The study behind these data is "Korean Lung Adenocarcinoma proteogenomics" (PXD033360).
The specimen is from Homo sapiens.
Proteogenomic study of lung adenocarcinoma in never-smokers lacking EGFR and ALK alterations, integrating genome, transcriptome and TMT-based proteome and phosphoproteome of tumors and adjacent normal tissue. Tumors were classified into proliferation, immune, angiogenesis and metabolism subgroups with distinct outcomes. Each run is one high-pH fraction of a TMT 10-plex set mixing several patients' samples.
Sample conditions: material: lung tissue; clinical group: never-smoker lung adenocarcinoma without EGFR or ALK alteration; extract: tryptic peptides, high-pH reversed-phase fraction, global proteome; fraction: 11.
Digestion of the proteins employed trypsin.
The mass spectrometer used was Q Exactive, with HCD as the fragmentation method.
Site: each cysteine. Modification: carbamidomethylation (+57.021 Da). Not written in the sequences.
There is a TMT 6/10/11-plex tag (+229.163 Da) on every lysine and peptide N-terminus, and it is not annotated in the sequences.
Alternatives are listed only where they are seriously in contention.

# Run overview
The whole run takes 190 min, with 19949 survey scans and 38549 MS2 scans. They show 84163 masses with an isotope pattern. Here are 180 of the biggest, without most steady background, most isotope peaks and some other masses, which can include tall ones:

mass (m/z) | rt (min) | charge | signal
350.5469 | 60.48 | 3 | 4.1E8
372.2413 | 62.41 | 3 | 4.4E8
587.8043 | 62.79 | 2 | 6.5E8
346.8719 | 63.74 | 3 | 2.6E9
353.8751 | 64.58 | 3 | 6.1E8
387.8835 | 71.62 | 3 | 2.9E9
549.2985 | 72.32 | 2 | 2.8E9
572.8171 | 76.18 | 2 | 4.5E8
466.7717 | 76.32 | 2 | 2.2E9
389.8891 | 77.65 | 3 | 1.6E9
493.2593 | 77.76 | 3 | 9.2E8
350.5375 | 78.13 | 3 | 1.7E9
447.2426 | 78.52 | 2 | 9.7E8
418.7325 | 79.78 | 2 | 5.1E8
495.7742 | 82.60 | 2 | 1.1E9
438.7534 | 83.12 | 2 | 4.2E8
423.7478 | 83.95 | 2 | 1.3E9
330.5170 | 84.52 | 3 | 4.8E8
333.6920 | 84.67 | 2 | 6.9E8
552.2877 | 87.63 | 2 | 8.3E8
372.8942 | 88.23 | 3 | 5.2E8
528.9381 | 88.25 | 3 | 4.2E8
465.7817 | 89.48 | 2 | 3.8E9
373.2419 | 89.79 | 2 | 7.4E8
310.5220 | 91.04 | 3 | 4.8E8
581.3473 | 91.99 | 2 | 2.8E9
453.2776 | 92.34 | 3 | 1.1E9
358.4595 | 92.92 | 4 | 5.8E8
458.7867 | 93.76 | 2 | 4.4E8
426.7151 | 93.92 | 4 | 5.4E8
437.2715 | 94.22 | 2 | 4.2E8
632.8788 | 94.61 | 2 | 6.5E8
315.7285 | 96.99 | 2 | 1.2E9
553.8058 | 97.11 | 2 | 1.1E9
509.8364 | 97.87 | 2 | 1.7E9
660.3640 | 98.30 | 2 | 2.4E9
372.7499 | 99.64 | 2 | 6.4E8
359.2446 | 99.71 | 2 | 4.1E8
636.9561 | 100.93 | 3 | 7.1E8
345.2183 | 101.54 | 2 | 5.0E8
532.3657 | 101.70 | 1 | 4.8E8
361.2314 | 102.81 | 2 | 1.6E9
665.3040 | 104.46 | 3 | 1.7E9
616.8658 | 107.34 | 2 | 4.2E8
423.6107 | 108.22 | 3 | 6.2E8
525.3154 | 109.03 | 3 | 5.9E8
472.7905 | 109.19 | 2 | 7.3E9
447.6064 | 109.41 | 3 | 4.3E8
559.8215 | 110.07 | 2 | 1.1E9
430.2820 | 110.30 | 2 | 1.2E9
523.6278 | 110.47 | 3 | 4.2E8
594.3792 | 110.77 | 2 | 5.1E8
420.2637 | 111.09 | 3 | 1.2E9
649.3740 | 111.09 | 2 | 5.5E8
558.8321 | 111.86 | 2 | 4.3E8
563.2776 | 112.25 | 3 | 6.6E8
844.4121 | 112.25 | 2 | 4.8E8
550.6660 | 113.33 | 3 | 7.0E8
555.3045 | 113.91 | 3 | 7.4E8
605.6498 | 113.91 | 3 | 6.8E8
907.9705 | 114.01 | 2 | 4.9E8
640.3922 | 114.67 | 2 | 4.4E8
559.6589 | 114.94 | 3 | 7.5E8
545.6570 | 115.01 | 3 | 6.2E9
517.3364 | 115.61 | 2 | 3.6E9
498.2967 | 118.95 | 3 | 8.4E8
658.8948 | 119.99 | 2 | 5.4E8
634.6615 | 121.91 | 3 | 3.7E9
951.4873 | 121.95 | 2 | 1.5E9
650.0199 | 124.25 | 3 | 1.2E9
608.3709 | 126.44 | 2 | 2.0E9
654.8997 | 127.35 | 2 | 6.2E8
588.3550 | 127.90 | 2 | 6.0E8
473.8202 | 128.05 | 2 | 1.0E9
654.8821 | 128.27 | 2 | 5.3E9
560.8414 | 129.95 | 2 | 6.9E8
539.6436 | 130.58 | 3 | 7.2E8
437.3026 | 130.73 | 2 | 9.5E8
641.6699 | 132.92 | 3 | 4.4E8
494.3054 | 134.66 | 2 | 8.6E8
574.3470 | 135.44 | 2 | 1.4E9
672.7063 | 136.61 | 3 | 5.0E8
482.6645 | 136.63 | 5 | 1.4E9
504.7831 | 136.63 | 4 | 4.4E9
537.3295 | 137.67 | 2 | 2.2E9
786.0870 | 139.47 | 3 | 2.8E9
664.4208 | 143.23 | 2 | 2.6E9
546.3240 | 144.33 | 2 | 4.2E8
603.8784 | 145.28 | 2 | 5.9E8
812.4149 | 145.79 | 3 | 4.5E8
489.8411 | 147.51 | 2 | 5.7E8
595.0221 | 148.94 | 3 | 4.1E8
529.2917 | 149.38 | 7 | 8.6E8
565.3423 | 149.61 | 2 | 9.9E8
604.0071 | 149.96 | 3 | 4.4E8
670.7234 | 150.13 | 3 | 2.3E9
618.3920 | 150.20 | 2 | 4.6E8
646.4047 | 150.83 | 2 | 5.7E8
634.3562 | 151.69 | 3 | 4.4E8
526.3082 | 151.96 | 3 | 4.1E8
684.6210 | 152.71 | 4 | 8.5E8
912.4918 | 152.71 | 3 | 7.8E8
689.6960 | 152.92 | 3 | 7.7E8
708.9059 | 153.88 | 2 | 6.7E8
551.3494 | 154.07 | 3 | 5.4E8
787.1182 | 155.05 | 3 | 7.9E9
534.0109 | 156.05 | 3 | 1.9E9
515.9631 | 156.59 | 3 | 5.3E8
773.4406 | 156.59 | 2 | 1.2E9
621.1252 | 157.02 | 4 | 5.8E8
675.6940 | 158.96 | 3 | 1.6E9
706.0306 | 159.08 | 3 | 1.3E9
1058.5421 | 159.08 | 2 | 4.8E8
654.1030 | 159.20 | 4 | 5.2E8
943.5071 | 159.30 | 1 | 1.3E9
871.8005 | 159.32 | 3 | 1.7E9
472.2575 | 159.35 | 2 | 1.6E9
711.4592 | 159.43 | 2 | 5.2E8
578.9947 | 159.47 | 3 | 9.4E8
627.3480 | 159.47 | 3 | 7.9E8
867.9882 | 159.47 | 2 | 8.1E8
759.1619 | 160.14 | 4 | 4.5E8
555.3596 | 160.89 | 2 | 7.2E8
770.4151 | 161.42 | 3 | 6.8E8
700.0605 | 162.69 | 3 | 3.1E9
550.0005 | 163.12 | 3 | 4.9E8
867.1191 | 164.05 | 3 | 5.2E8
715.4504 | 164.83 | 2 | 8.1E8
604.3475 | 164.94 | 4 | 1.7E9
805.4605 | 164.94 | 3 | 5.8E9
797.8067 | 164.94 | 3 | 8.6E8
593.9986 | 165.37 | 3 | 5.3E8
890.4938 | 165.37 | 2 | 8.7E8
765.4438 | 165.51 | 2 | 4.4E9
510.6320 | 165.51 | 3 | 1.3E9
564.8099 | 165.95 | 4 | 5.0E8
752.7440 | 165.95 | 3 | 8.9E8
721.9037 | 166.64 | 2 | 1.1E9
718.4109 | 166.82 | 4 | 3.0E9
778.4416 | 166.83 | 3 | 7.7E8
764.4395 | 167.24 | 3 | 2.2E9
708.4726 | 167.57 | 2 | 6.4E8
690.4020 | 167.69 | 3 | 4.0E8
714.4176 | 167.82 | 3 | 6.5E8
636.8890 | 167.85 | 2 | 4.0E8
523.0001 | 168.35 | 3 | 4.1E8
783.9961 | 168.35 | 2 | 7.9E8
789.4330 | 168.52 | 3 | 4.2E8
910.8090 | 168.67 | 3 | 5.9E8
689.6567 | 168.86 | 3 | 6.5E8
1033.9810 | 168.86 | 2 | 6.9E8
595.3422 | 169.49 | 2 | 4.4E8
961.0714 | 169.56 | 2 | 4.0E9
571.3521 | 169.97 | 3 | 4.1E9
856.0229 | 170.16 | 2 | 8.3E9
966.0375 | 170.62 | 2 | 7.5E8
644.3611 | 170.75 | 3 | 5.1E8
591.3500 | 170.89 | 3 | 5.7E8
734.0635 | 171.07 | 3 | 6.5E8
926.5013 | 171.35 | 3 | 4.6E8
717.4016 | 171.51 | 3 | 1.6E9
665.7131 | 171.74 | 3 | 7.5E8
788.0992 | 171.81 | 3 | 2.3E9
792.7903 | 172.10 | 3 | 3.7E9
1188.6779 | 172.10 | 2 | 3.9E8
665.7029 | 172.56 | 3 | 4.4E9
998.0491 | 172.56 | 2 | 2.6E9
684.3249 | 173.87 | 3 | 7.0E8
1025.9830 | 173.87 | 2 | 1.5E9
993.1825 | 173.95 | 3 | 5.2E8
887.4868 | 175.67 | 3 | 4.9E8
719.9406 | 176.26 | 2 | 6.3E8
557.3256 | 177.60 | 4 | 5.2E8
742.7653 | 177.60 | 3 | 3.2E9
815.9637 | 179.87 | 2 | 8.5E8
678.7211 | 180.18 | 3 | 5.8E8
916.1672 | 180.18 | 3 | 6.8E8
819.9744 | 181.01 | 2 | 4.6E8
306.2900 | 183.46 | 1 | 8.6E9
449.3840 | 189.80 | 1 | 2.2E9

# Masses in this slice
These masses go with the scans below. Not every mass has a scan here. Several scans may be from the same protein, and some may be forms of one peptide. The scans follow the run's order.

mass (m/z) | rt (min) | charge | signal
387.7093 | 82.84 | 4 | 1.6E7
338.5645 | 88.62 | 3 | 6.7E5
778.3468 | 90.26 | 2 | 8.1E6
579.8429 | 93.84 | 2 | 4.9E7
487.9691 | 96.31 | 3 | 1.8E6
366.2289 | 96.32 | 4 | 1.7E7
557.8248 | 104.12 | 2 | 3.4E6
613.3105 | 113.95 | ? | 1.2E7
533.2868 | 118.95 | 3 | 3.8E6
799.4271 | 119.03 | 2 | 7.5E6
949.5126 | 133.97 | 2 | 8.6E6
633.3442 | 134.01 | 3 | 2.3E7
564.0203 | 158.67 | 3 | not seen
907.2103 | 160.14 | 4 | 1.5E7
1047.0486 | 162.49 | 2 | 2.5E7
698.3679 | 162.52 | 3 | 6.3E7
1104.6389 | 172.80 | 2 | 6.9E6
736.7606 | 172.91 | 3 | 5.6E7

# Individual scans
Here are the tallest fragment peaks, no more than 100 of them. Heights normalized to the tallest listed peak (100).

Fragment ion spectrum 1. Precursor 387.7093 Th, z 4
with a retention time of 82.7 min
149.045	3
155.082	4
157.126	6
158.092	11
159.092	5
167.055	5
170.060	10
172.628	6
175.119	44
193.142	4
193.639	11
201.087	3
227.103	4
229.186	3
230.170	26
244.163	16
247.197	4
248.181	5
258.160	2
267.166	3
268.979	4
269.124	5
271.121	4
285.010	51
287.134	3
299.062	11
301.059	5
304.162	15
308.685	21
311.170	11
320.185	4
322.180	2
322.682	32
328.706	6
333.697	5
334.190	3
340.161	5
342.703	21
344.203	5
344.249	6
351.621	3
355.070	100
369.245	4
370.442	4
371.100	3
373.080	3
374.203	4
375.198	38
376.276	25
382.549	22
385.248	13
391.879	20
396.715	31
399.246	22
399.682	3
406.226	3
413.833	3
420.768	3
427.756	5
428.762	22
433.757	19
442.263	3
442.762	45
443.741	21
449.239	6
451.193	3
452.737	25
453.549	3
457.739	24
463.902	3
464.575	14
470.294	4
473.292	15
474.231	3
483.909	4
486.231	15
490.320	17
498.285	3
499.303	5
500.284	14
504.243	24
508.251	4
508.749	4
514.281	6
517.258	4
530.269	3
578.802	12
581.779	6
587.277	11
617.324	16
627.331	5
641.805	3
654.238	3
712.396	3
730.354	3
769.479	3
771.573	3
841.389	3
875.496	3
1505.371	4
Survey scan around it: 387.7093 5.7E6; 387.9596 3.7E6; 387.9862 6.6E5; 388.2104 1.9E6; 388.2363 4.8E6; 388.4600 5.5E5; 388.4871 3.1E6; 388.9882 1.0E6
Marked peaks: y1-NH3 = 158.092 | y1 = 175.119 | b1(2+) = 193.639 | tag ion = 230.170 | b2(2+) = 258.160 | y2-NH3 = 287.134 | y2 = 304.162 | b5(3+) = 311.170 | b3(2+) = 322.682 | y3 = 375.198 | b7(3+) = 391.879 | y7(2+) = 452.737 | b5-NH3(2+) = 457.739 | y4-H2O = 486.231 | b2-NH3 = 498.285 | y4 = 504.243 | y8-H2O(2+) = 508.251 | y8-NH3(2+) = 508.749 | b6-NH3(2+) = 514.281 | y8(2+) = 517.258 | b7-NH3(2+) = 578.802 | y9(2+) = 581.779 | y5 = 617.324 | b3-NH3 = 627.331
Top hit: REEMRLEAER
Match confidence: almost certain, 99%

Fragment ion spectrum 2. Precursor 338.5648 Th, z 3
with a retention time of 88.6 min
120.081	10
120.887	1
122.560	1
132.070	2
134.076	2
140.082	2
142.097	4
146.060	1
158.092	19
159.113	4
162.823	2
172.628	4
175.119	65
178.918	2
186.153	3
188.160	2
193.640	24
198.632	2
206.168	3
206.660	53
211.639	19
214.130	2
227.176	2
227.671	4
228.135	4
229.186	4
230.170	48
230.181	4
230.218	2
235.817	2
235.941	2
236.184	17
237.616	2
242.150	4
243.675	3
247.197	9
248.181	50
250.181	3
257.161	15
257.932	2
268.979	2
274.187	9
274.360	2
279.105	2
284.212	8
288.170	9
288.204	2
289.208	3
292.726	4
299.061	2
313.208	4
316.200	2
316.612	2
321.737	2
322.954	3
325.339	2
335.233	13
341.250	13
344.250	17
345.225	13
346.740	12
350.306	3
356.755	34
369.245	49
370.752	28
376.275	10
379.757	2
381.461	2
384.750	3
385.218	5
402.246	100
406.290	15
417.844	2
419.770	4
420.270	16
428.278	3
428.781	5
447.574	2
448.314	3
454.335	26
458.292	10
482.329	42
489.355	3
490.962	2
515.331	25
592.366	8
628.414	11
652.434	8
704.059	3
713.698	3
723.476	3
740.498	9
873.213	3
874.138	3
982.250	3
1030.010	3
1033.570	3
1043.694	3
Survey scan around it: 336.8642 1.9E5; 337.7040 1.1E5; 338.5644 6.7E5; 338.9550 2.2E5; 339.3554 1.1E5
Marked peaks: y1-NH3 = 158.092 | y1 = 175.119 | b1(2+) = 193.640 | GAV internal = 228.135 | tag ion = 230.170 | IGA internal = 242.150 | b2(2+) = 250.181 | y2-NH3 = 257.161 | y2 = 274.187 | b4(2+) = 335.233 | y3 = 345.225 | b5(2+) = 370.752 | y4-NH3 = 385.218 | y4 = 402.246 | b2-NH3 = 482.329 | y5 = 515.331 | y6 = 628.414 | b4-NH3 = 652.434 | b5-NH3 = 723.476 | b5 = 740.498
Top hit: RIIGAVR
Match confidence: highly likely, 90%
Other possibilities: RLLGAVR (less likely, 5%)

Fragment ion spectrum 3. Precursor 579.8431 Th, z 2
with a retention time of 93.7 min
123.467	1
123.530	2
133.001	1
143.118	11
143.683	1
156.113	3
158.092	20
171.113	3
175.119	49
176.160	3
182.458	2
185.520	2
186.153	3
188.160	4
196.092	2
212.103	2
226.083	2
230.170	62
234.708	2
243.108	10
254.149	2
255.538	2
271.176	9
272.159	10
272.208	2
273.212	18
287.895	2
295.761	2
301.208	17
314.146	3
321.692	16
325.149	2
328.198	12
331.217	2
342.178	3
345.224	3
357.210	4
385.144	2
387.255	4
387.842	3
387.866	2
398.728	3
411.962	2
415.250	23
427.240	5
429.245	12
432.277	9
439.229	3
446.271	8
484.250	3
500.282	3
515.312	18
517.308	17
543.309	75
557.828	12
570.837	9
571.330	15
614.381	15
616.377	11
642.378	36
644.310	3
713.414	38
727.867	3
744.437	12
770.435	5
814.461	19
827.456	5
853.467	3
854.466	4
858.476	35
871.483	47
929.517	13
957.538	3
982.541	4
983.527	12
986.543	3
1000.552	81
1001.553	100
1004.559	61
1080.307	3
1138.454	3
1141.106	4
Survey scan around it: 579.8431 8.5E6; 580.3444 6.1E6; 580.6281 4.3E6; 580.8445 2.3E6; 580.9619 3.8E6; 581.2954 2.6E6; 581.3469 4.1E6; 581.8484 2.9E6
Marked peaks: VA-CO internal = 143.118 | y1-NH3 = 158.092 | VA internal = 171.113 | y1 = 175.119 | tag ion = 230.170 | NQ internal = 243.108 | VAT-H2O internal = 254.149 | y2-NH3 = 271.176 | VAT internal = 272.159 | a1 = 273.212 | b1 = 301.208 | y3-NH3 = 328.198 | NQV internal = 342.178 | y3 = 345.224 | a2 = 387.255 | b2 = 415.250 | y4-NH3 = 429.245 | y4 = 446.271 | y5-NH3 = 500.282 | a3 = 515.312 | y5 = 517.308 | b3 = 543.309 | p-H2O(2+) = 570.837 | p-NH3(2+) = 571.330 | a4 = 614.381 | y6 = 616.377 | b4 = 642.378 | b5 = 713.414 | y7 = 744.437 | b6 = 814.461 | b7-H2O = 853.467 | y8 = 858.476 | b7 = 871.483
Top hit: ANQVATGIR
Match confidence: almost certain, 99%

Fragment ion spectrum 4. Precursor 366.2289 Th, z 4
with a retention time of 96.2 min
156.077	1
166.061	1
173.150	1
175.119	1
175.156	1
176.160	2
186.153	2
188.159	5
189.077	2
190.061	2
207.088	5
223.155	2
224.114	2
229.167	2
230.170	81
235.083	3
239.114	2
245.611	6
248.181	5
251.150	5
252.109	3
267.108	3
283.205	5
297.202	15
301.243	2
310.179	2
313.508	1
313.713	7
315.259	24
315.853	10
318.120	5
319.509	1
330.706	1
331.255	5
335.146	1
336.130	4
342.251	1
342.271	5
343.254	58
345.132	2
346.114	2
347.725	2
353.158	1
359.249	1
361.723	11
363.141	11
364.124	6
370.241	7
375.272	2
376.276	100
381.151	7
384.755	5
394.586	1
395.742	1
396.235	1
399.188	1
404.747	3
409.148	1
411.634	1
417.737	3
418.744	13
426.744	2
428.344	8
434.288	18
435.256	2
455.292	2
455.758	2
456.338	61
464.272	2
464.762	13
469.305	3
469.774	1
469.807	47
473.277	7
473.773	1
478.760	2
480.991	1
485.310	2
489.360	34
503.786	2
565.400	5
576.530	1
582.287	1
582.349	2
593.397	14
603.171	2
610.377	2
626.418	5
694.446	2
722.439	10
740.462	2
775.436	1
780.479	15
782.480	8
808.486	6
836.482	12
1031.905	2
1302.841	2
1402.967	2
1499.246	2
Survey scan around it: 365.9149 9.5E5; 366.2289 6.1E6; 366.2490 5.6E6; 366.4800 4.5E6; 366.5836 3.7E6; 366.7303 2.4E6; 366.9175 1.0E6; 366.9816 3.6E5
Marked peaks: LH-CO internal = 223.155 | NH-CO internal = 224.114 | tag ion = 230.170 | HE-CO internal = 239.114 | LH internal = 251.150 | NH internal = 252.109 | HE internal = 267.108 | b3(2+) = 297.202 | y3(2+) = 313.713 | a1 = 315.259 | b1 = 343.254 | y1-NH3 = 359.249 | b4(2+) = 361.723 | HEN-H2O internal = 363.141 | y1 = 376.276 | HEN internal = 381.151 | b5(2+) = 418.744 | y5-NH3(2+) = 426.744 | a2 = 428.344 | y5(2+) = 435.256 | b2 = 456.338 | b6-NH3(2+) = 478.760 | y2 = 489.360 | y6(2+) = 503.786 | a3 = 565.400 | b3 = 593.397 | y3 = 626.418 | a4 = 694.446 | b4 = 722.439 | y4 = 740.462 | a5 = 808.486 | b5 = 836.482
Top hit: LLHENHLK
Match confidence: almost certain, 99%

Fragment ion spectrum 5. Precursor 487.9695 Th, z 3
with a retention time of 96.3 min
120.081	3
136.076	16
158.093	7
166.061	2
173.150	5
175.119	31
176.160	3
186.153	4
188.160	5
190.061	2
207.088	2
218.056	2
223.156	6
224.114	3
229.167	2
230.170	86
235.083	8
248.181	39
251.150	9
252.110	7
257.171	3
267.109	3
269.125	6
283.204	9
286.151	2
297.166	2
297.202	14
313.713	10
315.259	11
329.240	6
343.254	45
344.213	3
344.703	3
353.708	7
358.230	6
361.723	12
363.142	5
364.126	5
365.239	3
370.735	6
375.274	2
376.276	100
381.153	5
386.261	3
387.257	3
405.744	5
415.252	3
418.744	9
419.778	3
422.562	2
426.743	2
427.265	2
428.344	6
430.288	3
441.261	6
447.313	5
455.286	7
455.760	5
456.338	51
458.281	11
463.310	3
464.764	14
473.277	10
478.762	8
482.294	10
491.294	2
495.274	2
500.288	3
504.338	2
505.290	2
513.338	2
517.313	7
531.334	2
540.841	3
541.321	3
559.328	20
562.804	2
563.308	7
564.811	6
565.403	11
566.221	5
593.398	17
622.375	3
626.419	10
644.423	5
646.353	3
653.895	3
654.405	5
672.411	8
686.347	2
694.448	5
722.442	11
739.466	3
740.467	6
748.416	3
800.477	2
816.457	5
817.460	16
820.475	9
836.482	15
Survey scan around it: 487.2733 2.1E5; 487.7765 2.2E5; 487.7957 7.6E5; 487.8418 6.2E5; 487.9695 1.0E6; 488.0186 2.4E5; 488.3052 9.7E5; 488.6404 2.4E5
The same neutral mass as scan 4, at another charge and at about the same time. Shared peaks include that scan's b4, b4(2+), b5, b5(2+), y1, y3, y3(2+) and y4.
Marked peaks: LH-CO internal = 223.156 | NH-CO internal = 224.114 | tag ion = 230.170 | LH internal = 251.150 | NH internal = 252.110 | HE internal = 267.109 | b3(2+) = 297.202 | y3(2+) = 313.713 | a1 = 315.259 | b1 = 343.254 | b4(2+) = 361.723 | HEN-H2O internal = 363.142 | y4(2+) = 370.735 | y1 = 376.276 | HEN internal = 381.153 | b5(2+) = 418.744 | y5-NH3(2+) = 426.743 | a2 = 428.344 | b2 = 456.338 | b6-NH3(2+) = 478.762 | p-NH3(3+) = 482.294 | y6-NH3(2+) = 495.274 | a3 = 565.403 | b3 = 593.398 | y3 = 626.419 | a4 = 694.448 | b4 = 722.442 | y4 = 740.467 | b5 = 836.482
Top hit: LLHENHLK
Match confidence: almost certain, 98%

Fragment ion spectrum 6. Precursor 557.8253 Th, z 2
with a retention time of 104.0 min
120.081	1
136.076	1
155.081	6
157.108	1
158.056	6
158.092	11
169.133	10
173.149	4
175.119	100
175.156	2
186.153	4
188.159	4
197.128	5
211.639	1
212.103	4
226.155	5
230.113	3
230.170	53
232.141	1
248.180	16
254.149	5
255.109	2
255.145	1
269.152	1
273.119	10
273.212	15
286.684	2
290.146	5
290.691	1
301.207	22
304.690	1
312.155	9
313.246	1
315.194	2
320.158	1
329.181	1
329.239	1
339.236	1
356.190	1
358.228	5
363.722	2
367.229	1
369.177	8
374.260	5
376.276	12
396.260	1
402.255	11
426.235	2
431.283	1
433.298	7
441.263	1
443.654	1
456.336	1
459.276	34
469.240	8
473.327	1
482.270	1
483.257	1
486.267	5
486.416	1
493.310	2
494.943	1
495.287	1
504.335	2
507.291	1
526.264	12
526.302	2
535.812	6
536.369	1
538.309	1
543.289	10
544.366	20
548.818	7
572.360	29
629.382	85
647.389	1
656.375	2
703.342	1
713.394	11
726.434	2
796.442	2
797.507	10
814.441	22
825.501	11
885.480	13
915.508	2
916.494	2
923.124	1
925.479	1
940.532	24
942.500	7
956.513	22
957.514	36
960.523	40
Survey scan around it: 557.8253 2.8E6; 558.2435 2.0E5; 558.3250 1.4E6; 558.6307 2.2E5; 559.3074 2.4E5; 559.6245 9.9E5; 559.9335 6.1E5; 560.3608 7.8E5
Marked peaks: GP internal = 155.081 | y1-H2O = 157.108 | y1-NH3 = 158.092 | PV-CO internal = 169.133 | y1 = 175.119 | PV internal = 197.128 | tag ion = 230.170 | GPV internal = 254.149 | y2-NH3 = 273.119 | a1 = 273.212 | y2 = 290.146 | b1 = 301.207 | PVD internal = 312.155 | TGLG internal = 329.181 | GPVD internal = 369.177 | a2 = 374.260 | b2 = 402.255 | a3 = 431.283 | b3-H2O = 441.263 | b3 = 459.276 | y4-NH3 = 469.240 | y4 = 486.267 | y5-NH3 = 526.264 | y5 = 543.289 | a4 = 544.366 | p-H2O(2+) = 548.818 | b4 = 572.360 | b5 = 629.382 | y6 = 656.375 | y7 = 713.394 | b6 = 726.434 | a7 = 797.507 | y8 = 814.441 | b7 = 825.501 | b8 = 940.532
Top hit: ATGLGPVDR
Match confidence: almost certain, 99%

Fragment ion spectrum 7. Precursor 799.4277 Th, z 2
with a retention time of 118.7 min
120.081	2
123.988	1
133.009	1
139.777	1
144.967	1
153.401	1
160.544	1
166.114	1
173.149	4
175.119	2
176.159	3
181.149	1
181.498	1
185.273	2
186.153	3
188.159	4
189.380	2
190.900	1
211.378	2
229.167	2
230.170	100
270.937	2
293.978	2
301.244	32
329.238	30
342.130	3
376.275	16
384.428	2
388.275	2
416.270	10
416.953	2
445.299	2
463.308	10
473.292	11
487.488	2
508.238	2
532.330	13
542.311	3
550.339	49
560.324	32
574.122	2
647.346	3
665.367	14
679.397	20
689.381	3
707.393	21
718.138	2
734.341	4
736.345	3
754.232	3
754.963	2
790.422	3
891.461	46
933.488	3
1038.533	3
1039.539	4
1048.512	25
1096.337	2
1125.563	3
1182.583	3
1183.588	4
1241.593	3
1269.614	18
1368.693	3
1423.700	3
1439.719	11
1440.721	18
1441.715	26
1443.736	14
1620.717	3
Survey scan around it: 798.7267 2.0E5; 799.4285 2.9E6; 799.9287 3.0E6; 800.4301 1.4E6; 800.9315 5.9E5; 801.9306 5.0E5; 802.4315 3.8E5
Marked peaks: imm. F = 120.081 | tag ion = 230.170 | a1 = 301.244 | b1 = 329.238 | PED internal = 342.130 | y1 = 376.275 | a2 = 388.275 | b2 = 416.270 | a3 = 445.299 | y2 = 463.308 | b3 = 473.292 | y3-H2O = 532.330 | b4-H2O = 542.311 | y3 = 550.339 | b4 = 560.324 | y4 = 665.367 | a5 = 679.397 | b5-H2O = 689.381 | b5 = 707.393 | p-H2O(2+) = 790.422 | y6 = 891.461 | b7 = 933.488 | y7 = 1038.533 | y7+i = 1039.539 | b8 = 1048.512 | y8 = 1125.563 | y9 = 1182.583 | y9+i = 1183.588 | y10 = 1269.614
Top hit: VSGSFPEDSSK
Match confidence: almost certain, 99%

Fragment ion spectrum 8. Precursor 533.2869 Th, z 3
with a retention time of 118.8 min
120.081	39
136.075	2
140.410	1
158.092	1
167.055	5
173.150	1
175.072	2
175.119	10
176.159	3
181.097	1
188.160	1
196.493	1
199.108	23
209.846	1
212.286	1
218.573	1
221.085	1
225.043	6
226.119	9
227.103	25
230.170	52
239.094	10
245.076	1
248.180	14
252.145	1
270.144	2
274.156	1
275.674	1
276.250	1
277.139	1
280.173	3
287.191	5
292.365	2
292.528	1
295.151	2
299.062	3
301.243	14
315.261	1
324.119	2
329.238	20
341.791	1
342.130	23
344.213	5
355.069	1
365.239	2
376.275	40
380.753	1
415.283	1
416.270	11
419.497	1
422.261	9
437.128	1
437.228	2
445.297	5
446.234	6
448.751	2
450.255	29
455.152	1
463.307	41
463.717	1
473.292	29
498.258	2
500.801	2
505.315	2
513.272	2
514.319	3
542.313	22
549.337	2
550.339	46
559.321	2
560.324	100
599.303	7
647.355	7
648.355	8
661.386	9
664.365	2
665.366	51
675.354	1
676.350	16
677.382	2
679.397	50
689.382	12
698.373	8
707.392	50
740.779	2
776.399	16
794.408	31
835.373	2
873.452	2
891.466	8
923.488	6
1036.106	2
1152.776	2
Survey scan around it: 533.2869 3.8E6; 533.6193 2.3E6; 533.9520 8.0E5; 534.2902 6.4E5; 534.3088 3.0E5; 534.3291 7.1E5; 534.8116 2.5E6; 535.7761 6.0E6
Same neutral mass as scan 7, in a different charge state and at about the same time. Shared peaks include scan 7's b3, b4, b5, y1, y2, y3, y4 and y6.
Marked peaks: imm. F = 120.081 | SS internal = 175.072 | PE-CO internal = 199.108 | PE internal = 227.103 | tag ion = 230.170 | ED internal = 245.076 | y3(2+) = 275.674 | a1 = 301.243 | PED-H2O internal = 324.119 | b1 = 329.238 | PED internal = 342.130 | y1 = 376.275 | b2 = 416.270 | y6-H2O(2+) = 437.228 | a3 = 445.297 | y6(2+) = 446.234 | y2 = 463.307 | b3 = 473.292 | b4-H2O = 542.313 | y3 = 550.339 | b4 = 560.324 | y4-H2O = 647.355 | y4 = 665.366 | a5 = 679.397 | b5-H2O = 689.382 | b5 = 707.392 | y5-H2O = 776.399 | y5 = 794.408 | y6-H2O = 873.452 | y6 = 891.466
Top hit: VSGSFPEDSSK
Match confidence: almost certain, 99%

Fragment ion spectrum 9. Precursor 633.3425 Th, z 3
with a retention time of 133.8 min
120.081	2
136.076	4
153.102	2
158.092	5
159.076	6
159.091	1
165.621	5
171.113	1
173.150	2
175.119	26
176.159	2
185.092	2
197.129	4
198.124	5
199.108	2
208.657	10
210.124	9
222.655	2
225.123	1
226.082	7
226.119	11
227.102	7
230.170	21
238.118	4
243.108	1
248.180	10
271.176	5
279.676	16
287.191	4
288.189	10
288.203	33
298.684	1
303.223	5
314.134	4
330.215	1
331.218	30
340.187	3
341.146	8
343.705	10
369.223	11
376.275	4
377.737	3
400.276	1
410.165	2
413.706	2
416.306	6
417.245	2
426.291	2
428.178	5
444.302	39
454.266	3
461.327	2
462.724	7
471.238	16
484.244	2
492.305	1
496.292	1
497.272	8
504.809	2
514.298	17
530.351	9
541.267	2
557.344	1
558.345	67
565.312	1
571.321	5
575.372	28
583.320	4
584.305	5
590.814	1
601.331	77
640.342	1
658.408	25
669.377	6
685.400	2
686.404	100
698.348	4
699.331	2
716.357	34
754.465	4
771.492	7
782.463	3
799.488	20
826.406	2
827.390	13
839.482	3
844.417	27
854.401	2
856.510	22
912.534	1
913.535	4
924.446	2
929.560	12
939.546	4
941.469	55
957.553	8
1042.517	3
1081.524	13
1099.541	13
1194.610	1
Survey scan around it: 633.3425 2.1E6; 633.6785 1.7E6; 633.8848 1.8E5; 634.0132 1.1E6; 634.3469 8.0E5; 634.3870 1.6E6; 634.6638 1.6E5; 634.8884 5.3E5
Marked peaks: y1-NH3 = 158.092 | GT internal = 159.076 | LG internal = 171.113 | y1 = 175.119 | SP internal = 185.092 | PQ-CO internal = 198.124 | TP internal = 199.108 | PQ internal = 226.119 | PE internal = 227.102 | tag ion = 230.170 | NQ internal = 243.108 | y2-NH3 = 271.176 | y2 = 288.203 | a1 = 303.223 | SPE internal = 314.134 | b1 = 331.218 | PEL internal = 340.187 | PQD internal = 341.146 | y7-H2O(2+) = 413.706 | a2 = 416.306 | y3 = 417.245 | b2-H2O = 426.291 | PQDS internal = 428.178 | b2 = 444.302 | y8-NH3(2+) = 462.724 | y8(2+) = 471.238 | y4-H2O = 496.292 | y4-NH3 = 497.272 | y4 = 514.298 | a3 = 530.351 | y10-H2O(2+) = 541.267 | b3 = 558.345 | y5-H2O = 583.320 | y5-NH3 = 584.305 | y5 = 601.331 | a4 = 658.408 | b4-NH3 = 669.377 | b4 = 686.404 | y6-H2O = 698.348 | y6-NH3 = 699.331 | y6 = 716.357 | a5 = 771.492 | b5-NH3 = 782.463 | b5 = 799.488 | y7-H2O = 826.406 | y7-NH3 = 827.390 | b6-NH3 = 839.482 | y7 = 844.417 | b6 = 856.510 | y8-NH3 = 924.446 | a7 = 929.560 | b7-H2O = 939.546 | y8 = 941.469 | b7 = 957.553 | y9 = 1042.517 | y10-H2O = 1081.524 | y10 = 1099.541 | y11-H2O = 1194.610
Top hit: TLNQLGTPQDSPELR
Match confidence: almost certain, 99%

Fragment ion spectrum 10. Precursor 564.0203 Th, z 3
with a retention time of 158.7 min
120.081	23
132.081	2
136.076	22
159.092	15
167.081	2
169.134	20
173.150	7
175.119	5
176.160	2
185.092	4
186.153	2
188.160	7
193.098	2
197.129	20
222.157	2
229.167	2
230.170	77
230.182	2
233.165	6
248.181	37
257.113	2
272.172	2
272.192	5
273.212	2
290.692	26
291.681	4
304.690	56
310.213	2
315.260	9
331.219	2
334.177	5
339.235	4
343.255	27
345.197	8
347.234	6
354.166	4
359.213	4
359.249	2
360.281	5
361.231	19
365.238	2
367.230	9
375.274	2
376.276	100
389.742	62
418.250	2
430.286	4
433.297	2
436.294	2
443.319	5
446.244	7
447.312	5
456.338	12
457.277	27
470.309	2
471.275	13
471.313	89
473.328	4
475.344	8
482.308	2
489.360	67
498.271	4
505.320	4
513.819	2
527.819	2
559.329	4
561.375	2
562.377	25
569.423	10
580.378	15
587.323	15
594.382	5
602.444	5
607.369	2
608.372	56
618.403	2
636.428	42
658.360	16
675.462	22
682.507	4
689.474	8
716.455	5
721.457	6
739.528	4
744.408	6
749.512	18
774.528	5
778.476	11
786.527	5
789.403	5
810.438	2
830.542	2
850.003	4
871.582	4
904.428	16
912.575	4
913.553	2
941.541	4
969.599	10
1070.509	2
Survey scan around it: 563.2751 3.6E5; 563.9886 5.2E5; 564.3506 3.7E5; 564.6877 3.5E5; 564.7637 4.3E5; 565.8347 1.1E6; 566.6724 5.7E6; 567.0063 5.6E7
Marked peaks: imm. F = 120.081 | imm. Y = 136.076 | tag ion = 230.170 | b3(2+) = 304.690 | a1 = 315.260 | LGY internal = 334.177 | b1 = 343.255 | y1-NH3 = 359.249 | b4(2+) = 361.231 | y1 = 376.276 | b5(2+) = 389.742 | a2 = 443.319 | b6(2+) = 471.275 | b2 = 471.313 | y2 = 489.360 | b7(2+) = 527.819 | a3 = 580.378 | b3 = 608.372 | y3 = 636.428 | b4 = 721.457 | y4 = 749.512 | b5 = 778.476 | y5 = 912.575 | b6 = 941.541 | y6 = 969.599
Top hit: IQHLGYLFLK
Match confidence: almost certain, 99%

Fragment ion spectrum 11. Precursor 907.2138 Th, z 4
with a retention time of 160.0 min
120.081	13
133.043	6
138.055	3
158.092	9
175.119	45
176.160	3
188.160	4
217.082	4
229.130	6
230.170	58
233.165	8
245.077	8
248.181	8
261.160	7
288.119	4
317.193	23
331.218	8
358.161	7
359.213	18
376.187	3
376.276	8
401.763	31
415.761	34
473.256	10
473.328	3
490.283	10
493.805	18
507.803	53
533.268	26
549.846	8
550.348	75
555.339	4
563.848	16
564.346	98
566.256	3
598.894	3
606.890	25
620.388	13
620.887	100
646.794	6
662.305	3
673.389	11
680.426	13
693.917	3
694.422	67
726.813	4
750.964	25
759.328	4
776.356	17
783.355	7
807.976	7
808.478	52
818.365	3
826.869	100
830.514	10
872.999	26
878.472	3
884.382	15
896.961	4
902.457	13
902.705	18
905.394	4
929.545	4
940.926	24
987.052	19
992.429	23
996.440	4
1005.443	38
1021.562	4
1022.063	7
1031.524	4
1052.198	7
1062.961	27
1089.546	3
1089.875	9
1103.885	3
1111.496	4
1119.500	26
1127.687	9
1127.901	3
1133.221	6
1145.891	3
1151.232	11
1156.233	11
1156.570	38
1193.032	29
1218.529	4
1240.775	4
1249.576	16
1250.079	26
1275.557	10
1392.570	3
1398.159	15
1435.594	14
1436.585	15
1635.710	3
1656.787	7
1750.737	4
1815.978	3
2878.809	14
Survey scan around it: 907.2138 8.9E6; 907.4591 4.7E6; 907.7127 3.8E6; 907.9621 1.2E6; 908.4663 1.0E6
Marked peaks: imm. F = 120.081 | imm. C(cam) = 133.043 | y1-NH3 = 158.092 | y1 = 175.119 | SE internal = 217.082 | y2-NH3 = 229.130 | tag ion = 230.170 | IF-CO internal = 233.165 | DE internal = 245.077 | IF internal = 261.160 | SEA internal = 288.119 | y3 = 317.193 | a1 = 331.218 | IDE internal = 358.161 | b1 = 359.213 | FID internal = 376.187 | b3(2+) = 415.761 | b2 = 473.256 | b5(2+) = 507.803 | y5 = 533.268 | b6-H2O(2+) = 555.339 | b6(2+) = 564.346 | y10-NH3(2+) = 566.256 | b7(2+) = 620.887 | y12(2+) = 646.794 | y6 = 662.305 | b8(2+) = 694.422 | y13(2+) = 726.813 | b9(2+) = 750.964 | y7-NH3 = 759.328 | y7 = 776.356 | y14(2+) = 783.355 | b10(2+) = 808.478 | y15(2+) = 826.869 | b3 = 830.514 | b11(2+) = 872.999 | b19(3+) = 878.472 | y16(2+) = 884.382 | p-H2O(4+) = 902.457 | p-NH3(4+) = 902.705 | y8 = 905.394 | b12(2+) = 929.545 | y17(2+) = 940.926 | b13(2+) = 987.052 | y9 = 992.429 | y18-H2O(2+) = 996.440 | y18(2+) = 1005.443 | b14-H2O(2+) = 1021.562 | b14-NH3(2+) = 1022.063 | b23(3+) = 1031.524 | y19(2+) = 1062.961 | y27(3+) = 1089.546 | y27(3+)+i = 1089.875 | y20(2+) = 1119.500 | b6 = 1127.687 | y21(2+) = 1193.032 | y11-NH3 = 1218.529 | b7 = 1240.775 | y22(2+) = 1249.576 | y22(2+)+i = 1250.079 | y12-NH3 = 1275.557 | y25(2+) = 1398.159 | y13-NH3 = 1435.594 | y13-NH3+i = 1436.585 | y15-NH3 = 1635.710 | y16-NH3 = 1750.737
Top hit: ENKPSIIFIDEIDSLCGSRSENESEAAR isolated at M+1
Match confidence: almost certain, 99%

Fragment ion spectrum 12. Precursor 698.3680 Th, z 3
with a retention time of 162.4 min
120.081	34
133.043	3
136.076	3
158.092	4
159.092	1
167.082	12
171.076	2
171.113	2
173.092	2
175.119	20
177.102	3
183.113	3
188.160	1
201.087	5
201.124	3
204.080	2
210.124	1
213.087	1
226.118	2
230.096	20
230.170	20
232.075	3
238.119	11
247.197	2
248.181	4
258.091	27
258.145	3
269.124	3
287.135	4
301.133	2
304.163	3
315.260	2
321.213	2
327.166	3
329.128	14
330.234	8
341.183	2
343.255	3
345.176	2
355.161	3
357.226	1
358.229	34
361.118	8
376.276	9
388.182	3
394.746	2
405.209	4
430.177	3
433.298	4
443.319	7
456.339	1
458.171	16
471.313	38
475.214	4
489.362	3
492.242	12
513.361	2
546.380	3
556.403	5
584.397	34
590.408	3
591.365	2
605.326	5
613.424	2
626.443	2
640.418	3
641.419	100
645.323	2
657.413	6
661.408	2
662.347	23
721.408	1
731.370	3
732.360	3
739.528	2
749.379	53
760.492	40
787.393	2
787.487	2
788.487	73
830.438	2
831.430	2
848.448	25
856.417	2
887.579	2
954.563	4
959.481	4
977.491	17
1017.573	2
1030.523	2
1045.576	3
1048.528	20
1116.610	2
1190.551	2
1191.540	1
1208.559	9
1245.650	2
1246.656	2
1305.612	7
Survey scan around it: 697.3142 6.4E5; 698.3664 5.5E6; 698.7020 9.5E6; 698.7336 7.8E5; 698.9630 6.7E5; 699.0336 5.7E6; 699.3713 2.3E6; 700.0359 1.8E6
Marked peaks: imm. F = 120.081 | imm. C(cam) = 133.043 | y1-NH3 = 158.092 | LG internal = 171.113 | AE-CO internal = 173.092 | y1 = 175.119 | LS-H2O internal = 183.113 | AE internal = 201.087 | LS internal = 201.124 | CA-CO internal = 204.080 | PC-CO internal = 230.096 | tag ion = 230.170 | CA internal = 232.075 | PC internal = 258.091 | SGL internal = 258.145 | y2-NH3 = 287.135 | y2 = 304.163 | PCA internal = 329.128 | a1 = 330.234 | SGLS internal = 345.176 | b1 = 358.229 | CAE internal = 361.118 | y3-NH3 = 388.182 | y3 = 405.209 | a2 = 443.319 | PCAE internal = 458.171 | b2 = 471.313 | y4-NH3 = 475.214 | y4 = 492.242 | a3 = 556.403 | b3 = 584.397 | y5 = 605.326 | a4 = 613.424 | b4 = 641.419 | y6-NH3 = 645.323 | y6 = 662.347 | y7-H2O = 731.370 | y7-NH3 = 732.360 | y7 = 749.379 | a5 = 760.492 | b5 = 788.487 | y8-H2O = 830.438 | y8 = 848.448 | y9-H2O = 959.481 | y9 = 977.491 | a7 = 1017.573 | y10-H2O = 1030.523 | b7 = 1045.576 | y10 = 1048.528 | b8 = 1116.610 | y11-H2O = 1190.551 | y11-NH3 = 1191.540 | y11 = 1208.559 | b9 = 1245.650 | b9+i = 1246.656 | y12 = 1305.612
Top hit: QLLGFPCAEVSGLSTER
Match confidence: almost certain, 99%

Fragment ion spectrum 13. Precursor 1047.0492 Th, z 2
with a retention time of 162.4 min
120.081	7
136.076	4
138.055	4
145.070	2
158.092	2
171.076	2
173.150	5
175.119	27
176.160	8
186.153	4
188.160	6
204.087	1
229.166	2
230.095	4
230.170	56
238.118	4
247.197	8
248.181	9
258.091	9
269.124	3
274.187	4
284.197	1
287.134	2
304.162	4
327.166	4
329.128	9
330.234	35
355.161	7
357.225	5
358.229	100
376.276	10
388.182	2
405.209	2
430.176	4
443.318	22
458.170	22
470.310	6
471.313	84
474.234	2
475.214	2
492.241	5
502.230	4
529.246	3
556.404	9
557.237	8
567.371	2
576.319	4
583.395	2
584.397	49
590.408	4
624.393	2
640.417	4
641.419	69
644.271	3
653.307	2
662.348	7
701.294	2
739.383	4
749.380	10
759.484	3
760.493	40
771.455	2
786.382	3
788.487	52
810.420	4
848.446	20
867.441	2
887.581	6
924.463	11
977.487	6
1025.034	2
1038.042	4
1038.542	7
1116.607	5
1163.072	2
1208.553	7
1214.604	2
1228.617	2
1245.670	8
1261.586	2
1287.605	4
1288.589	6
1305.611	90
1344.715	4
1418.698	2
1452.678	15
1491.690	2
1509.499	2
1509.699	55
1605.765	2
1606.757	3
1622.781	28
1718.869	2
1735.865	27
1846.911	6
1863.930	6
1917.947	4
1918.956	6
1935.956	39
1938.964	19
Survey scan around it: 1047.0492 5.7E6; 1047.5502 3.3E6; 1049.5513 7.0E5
Same neutral mass as scan 12, at another charge and at about the same time. Recurring here: scan 12's y3, y4, y6, y7, y8, y9, y11 and y12.
Marked peaks: imm. F = 120.081 | y1-NH3 = 158.092 | y1 = 175.119 | PC-CO internal = 230.095 | tag ion = 230.170 | PC internal = 258.091 | LLG internal = 284.197 | y2-NH3 = 287.134 | y2 = 304.162 | PCA internal = 329.128 | a1 = 330.234 | b1 = 358.229 | y3-NH3 = 388.182 | y3 = 405.209 | a2 = 443.318 | PCAE internal = 458.170 | b2 = 471.313 | y4-H2O = 474.234 | y4-NH3 = 475.214 | y4 = 492.241 | a3 = 556.404 | PCAEV internal = 557.237 | b3-NH3 = 567.371 | b3 = 584.397 | b4-NH3 = 624.393 | b4 = 641.419 | PCAEVS internal = 644.271 | y12(2+) = 653.307 | y6 = 662.348 | y7 = 749.380 | a5 = 760.493 | b5-NH3 = 771.455 | b5 = 788.487 | y8 = 848.446 | y9 = 977.487 | p-H2O(2+) = 1038.042 | p-NH3(2+) = 1038.542 | b8 = 1116.607 | y11 = 1208.553 | b9-NH3 = 1228.617 | y12-H2O = 1287.605 | y12-NH3 = 1288.589 | y12 = 1305.611 | b10 = 1344.715 | y13 = 1452.678 | y14-H2O = 1491.690 | y14 = 1509.699 | y15-NH3 = 1605.765 | y15-NH3+i = 1606.757 | y15 = 1622.781 | y16 = 1735.865
Top hit: QLLGFPCAEVSGLSTER
Match confidence: almost certain, 99%

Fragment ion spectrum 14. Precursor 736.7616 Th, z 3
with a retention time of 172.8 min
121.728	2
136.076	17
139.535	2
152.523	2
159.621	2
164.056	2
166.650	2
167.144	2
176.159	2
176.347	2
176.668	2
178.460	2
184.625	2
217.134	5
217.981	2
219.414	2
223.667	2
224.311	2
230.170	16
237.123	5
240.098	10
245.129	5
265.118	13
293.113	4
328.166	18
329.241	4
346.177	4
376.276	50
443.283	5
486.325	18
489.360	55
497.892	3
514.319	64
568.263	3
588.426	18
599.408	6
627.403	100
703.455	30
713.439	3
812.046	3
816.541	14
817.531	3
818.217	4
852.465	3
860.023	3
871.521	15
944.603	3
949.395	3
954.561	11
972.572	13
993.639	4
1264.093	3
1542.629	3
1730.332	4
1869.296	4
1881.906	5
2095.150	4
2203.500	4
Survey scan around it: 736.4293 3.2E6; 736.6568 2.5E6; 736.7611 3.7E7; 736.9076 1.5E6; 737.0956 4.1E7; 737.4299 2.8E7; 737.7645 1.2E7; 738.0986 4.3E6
Marked peaks: imm. Y = 136.076 | PF-CO internal = 217.134 | tag ion = 230.170 | TY-CO internal = 237.123 | PF internal = 245.129 | TY internal = 265.118 | YE internal = 293.113 | PFT-H2O internal = 328.166 | b1 = 329.241 | PFT internal = 346.177 | y1 = 376.276 | b2 = 443.283 | a3 = 486.325 | y2 = 489.360 | b3 = 514.319 | y3 = 588.426 | a4 = 599.408 | b4 = 627.403 | y4 = 703.455 | y5 = 816.541 | b6 = 871.521 | y6 = 944.603 | b7-H2O = 954.561 | b7 = 972.572
Top hit: VNAIPFTYEQLDVLK
Match confidence: almost certain, 99%

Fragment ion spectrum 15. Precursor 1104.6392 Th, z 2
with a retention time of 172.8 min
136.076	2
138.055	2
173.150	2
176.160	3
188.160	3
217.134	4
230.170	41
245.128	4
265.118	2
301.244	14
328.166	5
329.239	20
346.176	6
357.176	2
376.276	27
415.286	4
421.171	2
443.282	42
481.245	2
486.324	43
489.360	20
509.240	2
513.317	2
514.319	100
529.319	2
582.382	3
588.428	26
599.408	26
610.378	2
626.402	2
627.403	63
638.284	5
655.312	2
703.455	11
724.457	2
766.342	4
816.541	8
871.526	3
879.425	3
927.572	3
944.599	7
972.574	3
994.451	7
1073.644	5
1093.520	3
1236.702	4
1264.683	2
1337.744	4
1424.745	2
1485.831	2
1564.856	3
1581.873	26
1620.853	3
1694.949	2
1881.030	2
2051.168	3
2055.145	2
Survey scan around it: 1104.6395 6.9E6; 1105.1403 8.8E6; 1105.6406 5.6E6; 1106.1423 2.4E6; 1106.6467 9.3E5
Same neutral mass as scan 14, in a different charge state and at about the same time. Shared peaks include scan 14's b6, b7, y1, y2, y3, y4, y5 and y6.
Marked peaks: imm. Y = 136.076 | PF-CO internal = 217.134 | tag ion = 230.170 | PF internal = 245.128 | TY internal = 265.118 | a1 = 301.244 | PFT-H2O internal = 328.166 | b1 = 329.239 | PFT internal = 346.176 | QLD internal = 357.176 | y1 = 376.276 | a2 = 415.286 | YEQ internal = 421.171 | b2 = 443.282 | a3 = 486.324 | y2 = 489.360 | PFTY internal = 509.240 | b3 = 514.319 | y3 = 588.428 | a4 = 599.408 | b4-NH3 = 610.378 | b4 = 627.403 | PFTYE internal = 638.284 | y4 = 703.455 | b5 = 724.457 | PFTYEQ internal = 766.342 | y5 = 816.541 | b6 = 871.526 | y6-NH3 = 927.572 | y6 = 944.599 | b7 = 972.574 | y7 = 1073.644 | y8 = 1236.702 | b9 = 1264.683 | y9 = 1337.744 | y11-NH3 = 1564.856 | y11 = 1581.873 | b12 = 1620.853 | y12 = 1694.949
Top hit: VNAIPFTYEQLDVLK
Match confidence: almost certain, 99%

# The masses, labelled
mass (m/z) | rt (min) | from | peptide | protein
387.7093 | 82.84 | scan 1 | REEMRLEAER | CALD1
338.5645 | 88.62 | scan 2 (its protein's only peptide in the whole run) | RIIGAVR | ACE (or a close relative) (rests on one peptide)
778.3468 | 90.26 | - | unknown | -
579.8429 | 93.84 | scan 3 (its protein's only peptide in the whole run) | ANQVATGIR | SCIN (rests on one peptide)
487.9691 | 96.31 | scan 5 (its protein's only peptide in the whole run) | LLHENHLK | ANO6 (rests on one peptide)
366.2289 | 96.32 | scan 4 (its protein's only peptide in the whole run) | LLHENHLK | ANO6 (rests on one peptide)
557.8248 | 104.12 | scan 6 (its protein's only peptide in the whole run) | ATGLGPVDR | PFAS (rests on one peptide)
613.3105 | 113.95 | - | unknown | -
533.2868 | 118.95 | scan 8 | VSGSFPEDSSK | STX7
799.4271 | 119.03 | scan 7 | VSGSFPEDSSK | STX7
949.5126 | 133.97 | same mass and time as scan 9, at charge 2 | TLNQLGTPQDSPELR | STX7
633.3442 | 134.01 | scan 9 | TLNQLGTPQDSPELR | STX7
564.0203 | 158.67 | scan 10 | IQHLGYLFLK | MSLN
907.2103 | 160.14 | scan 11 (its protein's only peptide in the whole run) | ENKPSIIFIDEIDSLCGSRSENESEAAR isolated at M+1 | VPS4B (rests on one peptide)
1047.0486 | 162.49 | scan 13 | QLLGFPCAEVSGLSTER | MSLN
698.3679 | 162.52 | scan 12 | QLLGFPCAEVSGLSTER | MSLN
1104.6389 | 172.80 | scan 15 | VNAIPFTYEQLDVLK | MSLN
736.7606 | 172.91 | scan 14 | VNAIPFTYEQLDVLK | MSLN

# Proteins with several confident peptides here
- Scans 7, 8 and 9: 2 peptides of Syntaxin-7 (STX7, O15400). These scans cover residues 35-49 and 128-138 of its 261 residues.
- Scans 10, 12, 13, 14 and 15: 3 peptides of Mesothelin (MSLN, Q13421). These scans cover residues 65-81, 339-353 and 369-378 of its 630 residues.